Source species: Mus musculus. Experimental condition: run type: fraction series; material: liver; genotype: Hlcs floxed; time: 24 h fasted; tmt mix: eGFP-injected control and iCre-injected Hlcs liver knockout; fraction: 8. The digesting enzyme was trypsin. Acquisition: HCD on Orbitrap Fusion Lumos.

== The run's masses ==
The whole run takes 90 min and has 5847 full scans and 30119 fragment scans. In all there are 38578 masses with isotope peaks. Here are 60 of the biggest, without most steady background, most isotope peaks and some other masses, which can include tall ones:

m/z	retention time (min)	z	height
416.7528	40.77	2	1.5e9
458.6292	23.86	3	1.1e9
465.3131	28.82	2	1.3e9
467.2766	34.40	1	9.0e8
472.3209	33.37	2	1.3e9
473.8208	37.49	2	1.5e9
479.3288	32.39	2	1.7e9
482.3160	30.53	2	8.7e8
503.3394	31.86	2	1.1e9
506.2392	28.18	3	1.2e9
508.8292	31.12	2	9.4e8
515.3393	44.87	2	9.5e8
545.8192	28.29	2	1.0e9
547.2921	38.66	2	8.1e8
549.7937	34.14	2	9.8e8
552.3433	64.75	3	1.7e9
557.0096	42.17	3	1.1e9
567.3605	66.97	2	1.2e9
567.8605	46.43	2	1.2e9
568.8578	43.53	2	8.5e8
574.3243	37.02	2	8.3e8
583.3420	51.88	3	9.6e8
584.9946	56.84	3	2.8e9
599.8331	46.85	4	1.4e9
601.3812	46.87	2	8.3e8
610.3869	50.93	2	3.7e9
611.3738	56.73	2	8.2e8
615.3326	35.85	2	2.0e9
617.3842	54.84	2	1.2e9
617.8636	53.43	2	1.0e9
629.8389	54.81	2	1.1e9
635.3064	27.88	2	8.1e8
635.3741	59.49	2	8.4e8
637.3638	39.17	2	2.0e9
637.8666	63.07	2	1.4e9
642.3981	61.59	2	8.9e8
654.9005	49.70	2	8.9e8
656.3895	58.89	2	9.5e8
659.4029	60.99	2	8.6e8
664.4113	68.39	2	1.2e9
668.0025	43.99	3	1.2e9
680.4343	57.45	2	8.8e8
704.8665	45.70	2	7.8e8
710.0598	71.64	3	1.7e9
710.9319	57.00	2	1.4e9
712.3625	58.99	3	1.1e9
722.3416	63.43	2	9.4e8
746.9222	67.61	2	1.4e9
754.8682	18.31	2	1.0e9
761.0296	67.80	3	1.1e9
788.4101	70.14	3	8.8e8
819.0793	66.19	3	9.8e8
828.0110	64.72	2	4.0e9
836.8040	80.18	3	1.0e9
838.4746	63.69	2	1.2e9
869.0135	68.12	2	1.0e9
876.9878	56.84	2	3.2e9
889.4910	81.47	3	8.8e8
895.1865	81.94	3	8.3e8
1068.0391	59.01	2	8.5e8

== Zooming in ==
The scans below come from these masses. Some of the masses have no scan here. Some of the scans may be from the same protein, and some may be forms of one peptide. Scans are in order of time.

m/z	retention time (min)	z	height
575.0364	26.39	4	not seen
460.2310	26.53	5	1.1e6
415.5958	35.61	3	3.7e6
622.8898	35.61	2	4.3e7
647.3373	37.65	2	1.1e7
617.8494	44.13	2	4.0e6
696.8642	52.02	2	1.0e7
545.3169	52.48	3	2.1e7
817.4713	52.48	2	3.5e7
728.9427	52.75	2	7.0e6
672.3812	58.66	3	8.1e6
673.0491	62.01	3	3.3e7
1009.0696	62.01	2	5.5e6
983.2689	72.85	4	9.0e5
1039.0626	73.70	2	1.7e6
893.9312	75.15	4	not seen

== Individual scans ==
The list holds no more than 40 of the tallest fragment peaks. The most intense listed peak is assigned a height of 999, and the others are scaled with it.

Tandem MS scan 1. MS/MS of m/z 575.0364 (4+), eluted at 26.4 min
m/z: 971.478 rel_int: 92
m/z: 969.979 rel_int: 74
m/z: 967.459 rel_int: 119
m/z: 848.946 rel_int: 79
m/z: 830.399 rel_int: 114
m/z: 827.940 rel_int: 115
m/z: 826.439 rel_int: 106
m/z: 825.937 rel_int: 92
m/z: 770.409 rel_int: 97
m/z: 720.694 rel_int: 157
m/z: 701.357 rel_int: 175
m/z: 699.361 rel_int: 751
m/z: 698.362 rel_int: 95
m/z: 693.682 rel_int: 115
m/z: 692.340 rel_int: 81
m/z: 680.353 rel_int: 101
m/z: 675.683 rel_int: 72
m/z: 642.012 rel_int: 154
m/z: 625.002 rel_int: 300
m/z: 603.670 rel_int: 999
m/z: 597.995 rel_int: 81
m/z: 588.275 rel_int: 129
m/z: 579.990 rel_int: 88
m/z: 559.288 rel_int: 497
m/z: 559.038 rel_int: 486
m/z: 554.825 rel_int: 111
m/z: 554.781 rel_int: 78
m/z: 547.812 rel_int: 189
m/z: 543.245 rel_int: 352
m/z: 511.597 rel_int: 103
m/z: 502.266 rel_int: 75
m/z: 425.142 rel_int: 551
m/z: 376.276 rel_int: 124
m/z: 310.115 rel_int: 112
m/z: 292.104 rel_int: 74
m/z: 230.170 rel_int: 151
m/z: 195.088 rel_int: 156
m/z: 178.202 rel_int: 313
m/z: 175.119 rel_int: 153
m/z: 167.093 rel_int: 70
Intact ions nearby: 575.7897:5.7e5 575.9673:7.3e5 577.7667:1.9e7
Assignment: HGDDLRNTK(+229.16)HEISEM(+15.99)NR
Chance of being right: 0.30
Source protein: Keratin, type II cytoskeletal 5 (Krt5, Q922U2) (or a close relative), a common contaminant, if the peptide is right
Ion assignments:
a2	167.093
y1	175.119
b2	195.088
tag ion	230.170
b3-H2O	292.104
b3	310.115
b4	425.142
b11+++	511.597
precursor-CH4SO++++	559.038
precursor-CH4SO++++ iso1	559.288
y5-CH4SO	588.275
y13+++	625.002
y6-CH4SO	701.357
y16+++	720.694
y7-CH4SO	830.399
y8-CH4SO	967.459

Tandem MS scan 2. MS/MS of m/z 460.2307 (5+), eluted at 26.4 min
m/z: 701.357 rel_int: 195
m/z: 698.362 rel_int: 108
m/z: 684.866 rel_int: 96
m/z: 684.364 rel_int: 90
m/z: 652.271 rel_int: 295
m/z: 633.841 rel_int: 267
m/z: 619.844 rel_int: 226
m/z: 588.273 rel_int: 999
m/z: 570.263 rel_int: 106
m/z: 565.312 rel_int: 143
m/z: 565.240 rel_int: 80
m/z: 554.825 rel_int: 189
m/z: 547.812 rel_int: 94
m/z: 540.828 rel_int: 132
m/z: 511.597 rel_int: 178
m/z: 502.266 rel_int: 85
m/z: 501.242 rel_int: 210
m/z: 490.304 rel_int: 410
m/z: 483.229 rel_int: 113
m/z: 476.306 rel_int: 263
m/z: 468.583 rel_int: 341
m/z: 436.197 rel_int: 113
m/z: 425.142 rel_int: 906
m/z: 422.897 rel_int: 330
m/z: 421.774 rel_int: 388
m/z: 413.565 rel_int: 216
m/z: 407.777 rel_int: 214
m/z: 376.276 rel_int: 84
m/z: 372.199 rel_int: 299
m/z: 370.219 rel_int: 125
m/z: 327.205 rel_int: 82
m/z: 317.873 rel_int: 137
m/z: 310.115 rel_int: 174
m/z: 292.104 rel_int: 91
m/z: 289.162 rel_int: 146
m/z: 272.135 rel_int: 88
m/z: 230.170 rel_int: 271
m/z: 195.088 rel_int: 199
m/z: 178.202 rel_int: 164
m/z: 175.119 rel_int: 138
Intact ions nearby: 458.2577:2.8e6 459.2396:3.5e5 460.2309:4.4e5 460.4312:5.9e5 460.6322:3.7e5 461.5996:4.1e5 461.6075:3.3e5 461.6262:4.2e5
Assignment: HGDDLRNTK(+229.16)HEISEM(+15.99)NR
Chance of being right: 0.99
Source protein: Keratin, type II cytoskeletal 5 (Krt5, Q922U2) (or a close relative), a common contaminant
Ion assignments:
y1	175.119
b2	195.088
tag ion	230.170
y2-NH3	272.135
y2	289.162
b3-H2O	292.104
b3	310.115
y3-CH4SO	372.199
b9+++	422.897
b4	425.142
y3	436.197
b10+++	468.583
y4-CH4SO	501.242
b11+++	511.597
y4	565.240
y5-CH4SO	588.273
b9++	633.841
y5	652.271
y6-CH4SO	701.357

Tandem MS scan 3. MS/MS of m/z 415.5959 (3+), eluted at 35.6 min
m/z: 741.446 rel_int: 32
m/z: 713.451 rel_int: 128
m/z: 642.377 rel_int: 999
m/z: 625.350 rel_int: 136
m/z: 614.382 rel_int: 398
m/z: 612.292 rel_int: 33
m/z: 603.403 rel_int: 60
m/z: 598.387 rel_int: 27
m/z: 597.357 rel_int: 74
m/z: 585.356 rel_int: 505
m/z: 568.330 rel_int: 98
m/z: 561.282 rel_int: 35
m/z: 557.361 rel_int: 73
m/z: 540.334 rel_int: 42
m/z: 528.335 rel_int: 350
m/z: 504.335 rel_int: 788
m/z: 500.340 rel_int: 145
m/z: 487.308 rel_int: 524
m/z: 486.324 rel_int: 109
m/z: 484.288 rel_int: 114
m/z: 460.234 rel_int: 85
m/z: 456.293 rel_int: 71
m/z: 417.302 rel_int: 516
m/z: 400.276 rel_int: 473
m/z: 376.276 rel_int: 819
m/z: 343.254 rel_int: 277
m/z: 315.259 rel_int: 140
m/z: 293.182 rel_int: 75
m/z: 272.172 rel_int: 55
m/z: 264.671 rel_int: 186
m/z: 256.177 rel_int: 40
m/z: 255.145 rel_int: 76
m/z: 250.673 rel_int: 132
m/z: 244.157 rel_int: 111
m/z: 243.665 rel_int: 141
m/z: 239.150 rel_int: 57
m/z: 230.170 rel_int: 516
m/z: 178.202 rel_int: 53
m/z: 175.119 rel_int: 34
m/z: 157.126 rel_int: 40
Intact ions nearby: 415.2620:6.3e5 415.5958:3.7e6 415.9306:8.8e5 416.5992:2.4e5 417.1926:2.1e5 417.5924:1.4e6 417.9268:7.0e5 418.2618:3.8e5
Assignment: (+229.16)-LGQGGVQK(+229.16)
Chance of being right: 0.99
Source protein: Complement C3 (C3, P01027)
Ion assignments:
tag ion	230.170
y2-NH3++	244.157
a1	315.259
b1	343.254
y1	376.276
b2	400.276
y2-H2O	486.324
y2-NH3	487.308
a3	500.340
y2	504.335
b3	528.335
a4	557.361
b4-NH3	568.330
b4	585.356
y3	603.403
a5	614.382
b5-NH3	625.350
b5	642.377
a6	713.451
b6	741.446

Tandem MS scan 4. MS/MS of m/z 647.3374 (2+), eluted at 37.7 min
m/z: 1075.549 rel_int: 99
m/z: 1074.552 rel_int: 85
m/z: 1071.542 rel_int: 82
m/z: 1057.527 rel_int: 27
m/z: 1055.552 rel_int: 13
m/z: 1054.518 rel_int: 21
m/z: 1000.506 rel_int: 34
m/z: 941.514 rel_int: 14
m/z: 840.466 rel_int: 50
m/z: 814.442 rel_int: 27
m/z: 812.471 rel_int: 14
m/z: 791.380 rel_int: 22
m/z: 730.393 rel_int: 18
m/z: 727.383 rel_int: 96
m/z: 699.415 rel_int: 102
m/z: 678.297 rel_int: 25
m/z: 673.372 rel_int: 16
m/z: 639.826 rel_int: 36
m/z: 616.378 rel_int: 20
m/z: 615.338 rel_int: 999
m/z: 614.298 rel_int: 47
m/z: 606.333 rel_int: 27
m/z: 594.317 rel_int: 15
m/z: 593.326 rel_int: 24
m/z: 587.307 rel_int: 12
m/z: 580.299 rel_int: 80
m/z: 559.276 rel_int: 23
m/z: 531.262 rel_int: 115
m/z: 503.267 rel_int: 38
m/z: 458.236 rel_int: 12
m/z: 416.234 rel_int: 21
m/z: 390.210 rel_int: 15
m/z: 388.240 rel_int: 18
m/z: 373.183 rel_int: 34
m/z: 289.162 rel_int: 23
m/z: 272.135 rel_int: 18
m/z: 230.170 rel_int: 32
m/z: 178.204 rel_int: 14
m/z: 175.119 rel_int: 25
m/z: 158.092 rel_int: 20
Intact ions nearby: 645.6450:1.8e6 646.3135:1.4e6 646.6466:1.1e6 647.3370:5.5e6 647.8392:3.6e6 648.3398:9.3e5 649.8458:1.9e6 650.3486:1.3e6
Assignment: (+229.16)-GEDM(+15.99)LITGGR
Chance of being right: 0.99
Source protein: Aldehyde oxidase 1 (Aox1, O54754)
Ion assignments:
y1-NH3	158.092
y1	175.119
tag ion	230.170
y3-NH3	272.135
y3	289.162
y4-NH3	373.183
a2	388.240
y4	390.210
b2	416.234
a3	503.267
b3	531.262
b4-CH4SO	614.298
precursor-CH4SO++	615.338
y6	616.378
b4	678.297
y7-CH4SO	699.415
b5-CH4SO	727.383
b5	791.380
y8-CH4SO	814.442
b6-CH4SO	840.466
b7-CH4SO	941.514
b9-CH4SO	1055.552

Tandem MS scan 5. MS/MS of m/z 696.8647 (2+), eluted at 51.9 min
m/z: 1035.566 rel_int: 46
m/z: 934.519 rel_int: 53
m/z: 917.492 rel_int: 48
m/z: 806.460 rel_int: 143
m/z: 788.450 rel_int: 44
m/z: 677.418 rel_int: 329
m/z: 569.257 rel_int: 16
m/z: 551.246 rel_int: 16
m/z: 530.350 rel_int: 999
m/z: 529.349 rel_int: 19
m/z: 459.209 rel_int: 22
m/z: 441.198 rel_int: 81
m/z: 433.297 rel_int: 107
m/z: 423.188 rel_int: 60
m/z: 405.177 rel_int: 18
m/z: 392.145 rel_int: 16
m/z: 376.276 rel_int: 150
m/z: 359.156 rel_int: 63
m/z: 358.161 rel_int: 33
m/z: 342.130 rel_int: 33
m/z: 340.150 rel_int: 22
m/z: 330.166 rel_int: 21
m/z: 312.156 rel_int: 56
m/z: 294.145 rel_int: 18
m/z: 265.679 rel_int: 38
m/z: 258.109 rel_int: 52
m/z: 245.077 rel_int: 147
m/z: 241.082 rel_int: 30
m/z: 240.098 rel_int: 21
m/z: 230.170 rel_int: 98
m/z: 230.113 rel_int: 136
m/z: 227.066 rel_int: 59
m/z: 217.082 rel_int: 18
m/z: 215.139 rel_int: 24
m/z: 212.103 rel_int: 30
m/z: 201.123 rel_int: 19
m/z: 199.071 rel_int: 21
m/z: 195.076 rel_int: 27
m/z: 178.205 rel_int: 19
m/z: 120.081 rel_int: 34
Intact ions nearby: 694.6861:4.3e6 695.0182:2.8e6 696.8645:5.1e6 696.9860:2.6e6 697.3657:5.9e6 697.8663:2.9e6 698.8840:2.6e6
Assignment: EDITQEFPGK(+229.16)
Chance of being right: 0.99
Source protein: Eukaryotic translation initiation factor 4 gamma 2 (Eif4g2, Q62448)
Ion assignments:
imm. F	120.081
internal TQ-H2O	212.103
internal IT	215.139
a2	217.082
b2-H2O	227.066
internal TQ	230.113
tag ion	230.170
internal QE-H2O	240.098
b2	245.077
internal QE	258.109
a3	330.166
b3-H2O	340.150
b3	358.161
internal TQE	359.156
y1	376.276
internal QEF	405.177
y2	433.297
b4-H2O	441.198
b4	459.209
y3	530.350
b5-H2O	569.257
y4	677.418
y5-H2O	788.450
y5	806.460
y6-NH3	917.492
y6	934.519
y7	1035.566

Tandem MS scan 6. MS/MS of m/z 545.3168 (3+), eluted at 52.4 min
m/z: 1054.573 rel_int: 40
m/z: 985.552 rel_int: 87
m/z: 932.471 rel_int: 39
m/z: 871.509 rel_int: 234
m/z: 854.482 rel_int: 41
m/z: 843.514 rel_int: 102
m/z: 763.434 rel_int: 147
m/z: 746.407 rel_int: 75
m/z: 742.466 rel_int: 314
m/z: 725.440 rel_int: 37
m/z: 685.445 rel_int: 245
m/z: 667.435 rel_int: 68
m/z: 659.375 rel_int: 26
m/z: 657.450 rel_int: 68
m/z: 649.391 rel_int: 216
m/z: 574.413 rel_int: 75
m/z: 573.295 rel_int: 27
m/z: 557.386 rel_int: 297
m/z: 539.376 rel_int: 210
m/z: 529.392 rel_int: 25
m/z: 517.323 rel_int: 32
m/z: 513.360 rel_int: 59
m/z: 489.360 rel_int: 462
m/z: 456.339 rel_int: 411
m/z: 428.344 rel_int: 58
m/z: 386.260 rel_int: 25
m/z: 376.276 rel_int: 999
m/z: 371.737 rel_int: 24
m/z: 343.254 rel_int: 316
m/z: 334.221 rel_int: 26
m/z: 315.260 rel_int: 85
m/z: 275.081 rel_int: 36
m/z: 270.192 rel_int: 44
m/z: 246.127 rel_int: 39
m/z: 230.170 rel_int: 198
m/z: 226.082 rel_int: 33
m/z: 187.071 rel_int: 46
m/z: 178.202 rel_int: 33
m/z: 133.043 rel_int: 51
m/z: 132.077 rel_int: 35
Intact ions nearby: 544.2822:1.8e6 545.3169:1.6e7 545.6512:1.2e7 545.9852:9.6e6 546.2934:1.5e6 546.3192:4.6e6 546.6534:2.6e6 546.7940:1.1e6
Assignment: (+229.16)-LITQGENC(+57.02)IK(+229.16)
Chance of being right: 0.99
Source protein: Complement C3 (C3, P01027)
Ion assignments:
imm. C(cam)	133.043
internal GE	187.071
tag ion	230.170
internal NC(+57.02)	275.081
a1	315.260
b1	343.254
y1	376.276
a2	428.344
b2	456.339
y2	489.360
a3	529.392
b3-H2O	539.376
b3	557.386
y3	649.391
a4	657.450
b4-H2O	667.435
b4	685.445
b5-NH3	725.440
b5	742.466
y4-NH3	746.407
y4	763.434
a6	843.514
b6-NH3	854.482
b6	871.509
y6-NH3	932.471
b7	985.552

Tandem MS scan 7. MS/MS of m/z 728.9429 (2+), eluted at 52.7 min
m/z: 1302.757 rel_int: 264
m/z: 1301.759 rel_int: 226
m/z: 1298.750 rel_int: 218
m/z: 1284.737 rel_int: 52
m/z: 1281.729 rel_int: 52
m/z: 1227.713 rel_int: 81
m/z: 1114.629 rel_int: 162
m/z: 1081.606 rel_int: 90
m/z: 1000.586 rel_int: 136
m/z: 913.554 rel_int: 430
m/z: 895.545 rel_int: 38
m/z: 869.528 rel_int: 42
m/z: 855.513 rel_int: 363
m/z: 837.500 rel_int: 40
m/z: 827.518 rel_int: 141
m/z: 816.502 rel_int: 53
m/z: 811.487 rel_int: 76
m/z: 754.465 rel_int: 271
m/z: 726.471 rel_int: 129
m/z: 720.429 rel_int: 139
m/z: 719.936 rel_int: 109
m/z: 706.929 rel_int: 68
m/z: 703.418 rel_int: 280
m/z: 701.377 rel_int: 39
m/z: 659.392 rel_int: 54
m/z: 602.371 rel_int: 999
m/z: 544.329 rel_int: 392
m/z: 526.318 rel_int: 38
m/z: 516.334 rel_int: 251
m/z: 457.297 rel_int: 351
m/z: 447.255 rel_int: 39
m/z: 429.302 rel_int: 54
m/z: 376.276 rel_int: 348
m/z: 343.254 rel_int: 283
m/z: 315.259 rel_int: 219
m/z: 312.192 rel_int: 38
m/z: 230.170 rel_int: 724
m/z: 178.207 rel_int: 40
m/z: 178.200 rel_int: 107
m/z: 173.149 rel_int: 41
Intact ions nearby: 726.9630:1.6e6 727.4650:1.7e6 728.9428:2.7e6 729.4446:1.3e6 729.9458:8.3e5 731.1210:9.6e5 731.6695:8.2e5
Assignment: (+229.16)-LNSPLTPEK(+229.16)
Chance of being right: 0.99
Source protein: Aldehyde oxidase 1 (Aox1, O54754)
Ion assignments:
tag ion	230.170
internal PLT	312.192
a1	315.259
b1	343.254
y1	376.276
a2	429.302
b2	457.297
a3	516.334
b3-H2O	526.318
b3	544.329
y3	602.371
y4	703.418
precursor-H2O++	719.936
precursor-NH3++	720.429
a5	726.471
b5	754.465
y5	816.502
a6	827.518
b6-H2O	837.500
b6	855.513
y6-H2O	895.545
y6	913.554
y7	1000.586
b8	1081.606
y8	1114.629

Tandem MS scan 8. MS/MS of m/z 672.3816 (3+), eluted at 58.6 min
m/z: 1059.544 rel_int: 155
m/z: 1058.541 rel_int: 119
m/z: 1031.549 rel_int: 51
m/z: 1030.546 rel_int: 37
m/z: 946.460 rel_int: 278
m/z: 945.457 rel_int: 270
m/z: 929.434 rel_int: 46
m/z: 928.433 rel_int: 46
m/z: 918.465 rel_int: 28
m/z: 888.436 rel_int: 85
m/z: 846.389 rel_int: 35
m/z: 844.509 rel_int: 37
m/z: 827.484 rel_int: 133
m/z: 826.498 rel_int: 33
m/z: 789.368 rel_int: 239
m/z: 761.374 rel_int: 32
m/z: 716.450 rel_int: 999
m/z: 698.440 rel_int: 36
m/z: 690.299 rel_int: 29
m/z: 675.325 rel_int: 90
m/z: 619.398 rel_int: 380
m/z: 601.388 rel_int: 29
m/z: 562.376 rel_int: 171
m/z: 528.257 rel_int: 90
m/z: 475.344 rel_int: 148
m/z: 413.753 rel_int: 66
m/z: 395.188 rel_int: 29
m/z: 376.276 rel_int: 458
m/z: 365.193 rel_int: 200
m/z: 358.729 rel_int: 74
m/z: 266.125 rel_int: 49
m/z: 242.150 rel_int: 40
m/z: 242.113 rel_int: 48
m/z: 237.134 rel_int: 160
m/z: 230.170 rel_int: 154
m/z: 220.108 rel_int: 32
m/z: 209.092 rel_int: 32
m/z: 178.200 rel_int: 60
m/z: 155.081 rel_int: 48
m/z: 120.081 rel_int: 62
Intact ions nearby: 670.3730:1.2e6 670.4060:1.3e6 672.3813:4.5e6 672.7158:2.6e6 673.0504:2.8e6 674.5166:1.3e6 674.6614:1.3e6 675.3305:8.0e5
Assignment: VHQYFNVGLIQPGSVK(+229.16)
Chance of being right: 0.99
Source protein: Complement C3 (C3, P01027)
Ion assignments:
imm. F	120.081
internal PG	155.081
tag ion	230.170
b2	237.134
internal PGS	242.113
internal IQ	242.150
internal HQ	266.125
y5++	358.729
b3	365.193
y1	376.276
b6++	395.188
y6-H2O++	413.753
y2	475.344
b4	528.257
y3	562.376
y4-H2O	601.388
y4	619.398
b5	675.325
y5-H2O	698.440
y5	716.450
a6	761.374
b6	789.368
y6-H2O	826.498
y6-NH3	827.484
y6	844.509
b7	888.436
b8-NH3	928.433
b8-NH3 iso1	929.434
b8	945.457
b8 iso1	946.460
a9	1030.546
b9	1058.541
b9 iso1	1059.544

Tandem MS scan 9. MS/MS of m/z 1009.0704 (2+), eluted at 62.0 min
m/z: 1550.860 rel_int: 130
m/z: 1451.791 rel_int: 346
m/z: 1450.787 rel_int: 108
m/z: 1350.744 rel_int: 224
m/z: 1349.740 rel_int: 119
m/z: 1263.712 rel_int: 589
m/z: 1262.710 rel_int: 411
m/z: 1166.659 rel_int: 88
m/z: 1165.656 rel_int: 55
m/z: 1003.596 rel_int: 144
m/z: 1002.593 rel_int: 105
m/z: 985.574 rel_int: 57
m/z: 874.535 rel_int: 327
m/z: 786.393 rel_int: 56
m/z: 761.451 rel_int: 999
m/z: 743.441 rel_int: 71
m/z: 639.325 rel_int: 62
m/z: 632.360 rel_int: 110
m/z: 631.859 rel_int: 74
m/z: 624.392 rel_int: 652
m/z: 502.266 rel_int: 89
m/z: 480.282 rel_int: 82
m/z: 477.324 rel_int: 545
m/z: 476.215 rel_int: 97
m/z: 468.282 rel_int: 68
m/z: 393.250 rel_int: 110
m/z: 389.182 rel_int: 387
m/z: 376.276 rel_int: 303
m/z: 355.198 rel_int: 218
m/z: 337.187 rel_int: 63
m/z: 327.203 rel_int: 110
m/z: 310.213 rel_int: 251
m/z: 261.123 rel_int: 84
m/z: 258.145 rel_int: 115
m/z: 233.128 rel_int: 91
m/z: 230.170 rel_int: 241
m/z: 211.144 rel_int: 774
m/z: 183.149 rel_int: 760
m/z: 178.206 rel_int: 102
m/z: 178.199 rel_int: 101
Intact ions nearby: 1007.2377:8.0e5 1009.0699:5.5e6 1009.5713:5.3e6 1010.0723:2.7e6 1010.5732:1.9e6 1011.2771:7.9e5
Assignment: SGIPIVTSPYQIHFTK(+229.16)
Chance of being right: 0.99
Source protein: Complement C3 (C3, P01027)
Ion assignments:
internal IP-CO	183.149
internal IP	211.144
tag ion	230.170
internal PY-CO	233.128
b3	258.145
internal PY	261.123
internal PIV	310.213
a4	327.203
b4-H2O	337.187
b4	355.198
y1	376.276
internal PYQ	389.182
b5	468.282
internal SPYQ	476.215
y2	477.324
internal PYQI	502.266
y3	624.392
y8++	631.859
y8++ iso1	632.360
internal PYQIH	639.325
y4-H2O	743.441
y4	761.451
internal PYQIHF	786.393
y5	874.535
y6-NH3	985.574
y6	1002.593
y7	1165.656
y8	1262.710
y8 iso1	1263.712
y9	1349.740
y10	1450.787

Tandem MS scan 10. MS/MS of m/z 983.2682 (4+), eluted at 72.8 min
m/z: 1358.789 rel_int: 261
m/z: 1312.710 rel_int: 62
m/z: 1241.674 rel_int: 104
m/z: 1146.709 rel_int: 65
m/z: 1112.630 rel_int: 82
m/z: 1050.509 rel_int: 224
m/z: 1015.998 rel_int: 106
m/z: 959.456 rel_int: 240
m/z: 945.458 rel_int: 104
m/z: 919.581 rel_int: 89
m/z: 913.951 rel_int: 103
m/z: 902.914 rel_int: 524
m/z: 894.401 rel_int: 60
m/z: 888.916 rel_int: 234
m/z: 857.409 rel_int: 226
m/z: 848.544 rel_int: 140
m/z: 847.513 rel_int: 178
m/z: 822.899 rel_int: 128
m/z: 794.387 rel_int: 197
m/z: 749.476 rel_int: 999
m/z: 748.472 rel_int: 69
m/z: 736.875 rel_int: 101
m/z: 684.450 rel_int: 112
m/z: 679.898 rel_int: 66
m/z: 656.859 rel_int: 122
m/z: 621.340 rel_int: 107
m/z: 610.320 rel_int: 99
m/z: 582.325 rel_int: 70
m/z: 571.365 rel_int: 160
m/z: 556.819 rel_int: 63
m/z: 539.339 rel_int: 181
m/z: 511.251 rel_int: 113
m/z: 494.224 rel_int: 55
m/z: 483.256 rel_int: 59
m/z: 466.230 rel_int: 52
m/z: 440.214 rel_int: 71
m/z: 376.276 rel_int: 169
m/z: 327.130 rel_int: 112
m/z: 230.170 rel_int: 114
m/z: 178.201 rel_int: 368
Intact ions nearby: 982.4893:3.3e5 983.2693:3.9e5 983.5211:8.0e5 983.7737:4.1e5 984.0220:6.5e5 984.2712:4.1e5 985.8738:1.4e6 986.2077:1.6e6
Assignment: no peptide assigned

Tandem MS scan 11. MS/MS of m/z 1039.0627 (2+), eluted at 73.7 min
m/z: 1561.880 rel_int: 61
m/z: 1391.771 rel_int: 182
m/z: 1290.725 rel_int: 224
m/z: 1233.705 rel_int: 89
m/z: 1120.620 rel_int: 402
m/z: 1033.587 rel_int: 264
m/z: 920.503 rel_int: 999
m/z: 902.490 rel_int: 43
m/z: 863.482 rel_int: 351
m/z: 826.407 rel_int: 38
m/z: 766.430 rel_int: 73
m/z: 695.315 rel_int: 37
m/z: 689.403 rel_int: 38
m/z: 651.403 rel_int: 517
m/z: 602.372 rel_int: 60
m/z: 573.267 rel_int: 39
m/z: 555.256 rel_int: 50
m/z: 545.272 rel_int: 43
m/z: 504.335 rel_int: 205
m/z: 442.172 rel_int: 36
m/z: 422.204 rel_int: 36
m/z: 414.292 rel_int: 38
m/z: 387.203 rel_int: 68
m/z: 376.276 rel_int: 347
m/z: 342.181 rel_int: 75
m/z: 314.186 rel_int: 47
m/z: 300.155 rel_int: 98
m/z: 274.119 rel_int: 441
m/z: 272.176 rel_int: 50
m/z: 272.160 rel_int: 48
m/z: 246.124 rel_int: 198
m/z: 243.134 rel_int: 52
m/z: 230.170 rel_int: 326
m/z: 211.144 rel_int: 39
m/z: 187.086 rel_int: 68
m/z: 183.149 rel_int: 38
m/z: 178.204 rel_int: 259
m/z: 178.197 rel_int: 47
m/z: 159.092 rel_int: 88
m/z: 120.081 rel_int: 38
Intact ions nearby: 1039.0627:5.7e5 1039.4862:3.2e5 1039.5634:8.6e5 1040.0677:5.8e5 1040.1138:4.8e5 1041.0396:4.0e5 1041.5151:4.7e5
Assignment: SWIEGLTGLSIGPDFQK(+229.16)
Chance of being right: 0.99
Source protein: Calponin-2 (Cnn2, Q08093)
Ion assignments:
imm. F	120.081
imm. W	159.092
tag ion	230.170
internal IE	243.134
a2	246.124
internal GLT	272.160
b2	274.119
internal IEG	300.155
y1	376.276
b3	387.203
y2	504.335
a5	545.272
b5-H2O	555.256
b5	573.267
y3	651.403
y4	766.430
b8-H2O	826.407
y5	863.482
y6	920.503
y7	1033.587
y8	1120.620
y9	1233.705
y10	1290.725
y11	1391.771
y13	1561.880

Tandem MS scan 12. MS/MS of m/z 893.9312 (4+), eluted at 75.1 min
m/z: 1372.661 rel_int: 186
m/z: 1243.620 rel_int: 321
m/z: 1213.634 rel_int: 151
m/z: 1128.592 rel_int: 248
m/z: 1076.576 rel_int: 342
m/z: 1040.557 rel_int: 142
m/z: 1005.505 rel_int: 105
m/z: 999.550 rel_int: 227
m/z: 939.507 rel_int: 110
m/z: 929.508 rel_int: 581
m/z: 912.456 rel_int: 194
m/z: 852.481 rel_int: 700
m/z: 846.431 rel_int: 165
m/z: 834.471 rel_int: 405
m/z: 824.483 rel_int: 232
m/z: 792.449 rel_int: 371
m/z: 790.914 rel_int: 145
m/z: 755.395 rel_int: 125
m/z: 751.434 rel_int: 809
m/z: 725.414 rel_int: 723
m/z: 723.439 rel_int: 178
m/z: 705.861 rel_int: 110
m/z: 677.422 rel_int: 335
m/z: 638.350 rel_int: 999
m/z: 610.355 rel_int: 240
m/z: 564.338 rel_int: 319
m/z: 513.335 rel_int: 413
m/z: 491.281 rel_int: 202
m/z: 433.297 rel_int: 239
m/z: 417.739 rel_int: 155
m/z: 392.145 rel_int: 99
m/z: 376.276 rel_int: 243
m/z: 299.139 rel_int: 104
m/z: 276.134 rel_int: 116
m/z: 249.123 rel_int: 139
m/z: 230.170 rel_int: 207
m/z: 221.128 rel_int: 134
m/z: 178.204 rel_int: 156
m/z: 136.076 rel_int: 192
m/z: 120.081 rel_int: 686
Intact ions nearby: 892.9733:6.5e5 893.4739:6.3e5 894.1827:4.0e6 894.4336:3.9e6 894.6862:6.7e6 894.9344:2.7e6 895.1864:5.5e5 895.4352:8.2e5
Assignment: YYGGGYGSTQATFMVFQALAQYQTDVPDHK(+229.16)
Chance of being right: 0.60
Source protein: Complement C3 (C3, P01027), if the peptide is right
Ion assignments:
imm. F	120.081
imm. Y	136.076
tag ion	230.170
a2	299.139
y1	376.276
y2	513.335
y3-H2O	610.355
y4	725.414
y5	824.483
y6	939.507
y7	1040.557

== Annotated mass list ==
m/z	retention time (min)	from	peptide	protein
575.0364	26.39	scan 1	HGDDLRNTK(+229.16)HEISEM(+15.99)NR (only a guess)	Krt5 (or a close relative), a contaminant, if the peptide is right
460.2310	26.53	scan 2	HGDDLRNTK(+229.16)HEISEM(+15.99)NR	Krt5 (or a close relative), a contaminant
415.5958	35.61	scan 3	(+229.16)-LGQGGVQK(+229.16)	C3
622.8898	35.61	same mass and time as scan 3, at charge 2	(+229.16)-LGQGGVQK(+229.16)	C3
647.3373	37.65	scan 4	(+229.16)-GEDM(+15.99)LITGGR	Aox1
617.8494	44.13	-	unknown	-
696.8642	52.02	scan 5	EDITQEFPGK(+229.16)	Eif4g2
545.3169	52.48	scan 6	(+229.16)-LITQGENC(+57.02)IK(+229.16)	C3
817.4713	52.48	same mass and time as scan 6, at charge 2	(+229.16)-LITQGENC(+57.02)IK(+229.16)	C3
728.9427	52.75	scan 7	(+229.16)-LNSPLTPEK(+229.16)	Aox1
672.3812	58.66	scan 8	VHQYFNVGLIQPGSVK(+229.16)	C3
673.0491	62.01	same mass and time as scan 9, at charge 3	SGIPIVTSPYQIHFTK(+229.16)	C3
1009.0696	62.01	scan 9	SGIPIVTSPYQIHFTK(+229.16)	C3
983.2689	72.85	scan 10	unknown	-
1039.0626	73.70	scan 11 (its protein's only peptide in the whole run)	SWIEGLTGLSIGPDFQK(+229.16)	Cnn2 (rests on one peptide)
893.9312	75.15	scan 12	YYGGGYGSTQATFMVFQALAQYQTDVPDHK(+229.16) (uncertain)	C3, if the peptide is right

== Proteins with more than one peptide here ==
- Scans 3, 6, 8 and 9: 4 peptides of Complement C3 (C3, P01027). These scans cover residues 345-360, 713-722, 952-959 and 1463-1478 of its 1663 residues. Scan 12 may belong here too.
- Scans 4 and 7: 2 peptides of Aldehyde oxidase 1 (Aox1, O54754). These scans cover residues 834-843 and 1297-1305 of its 1333 residues.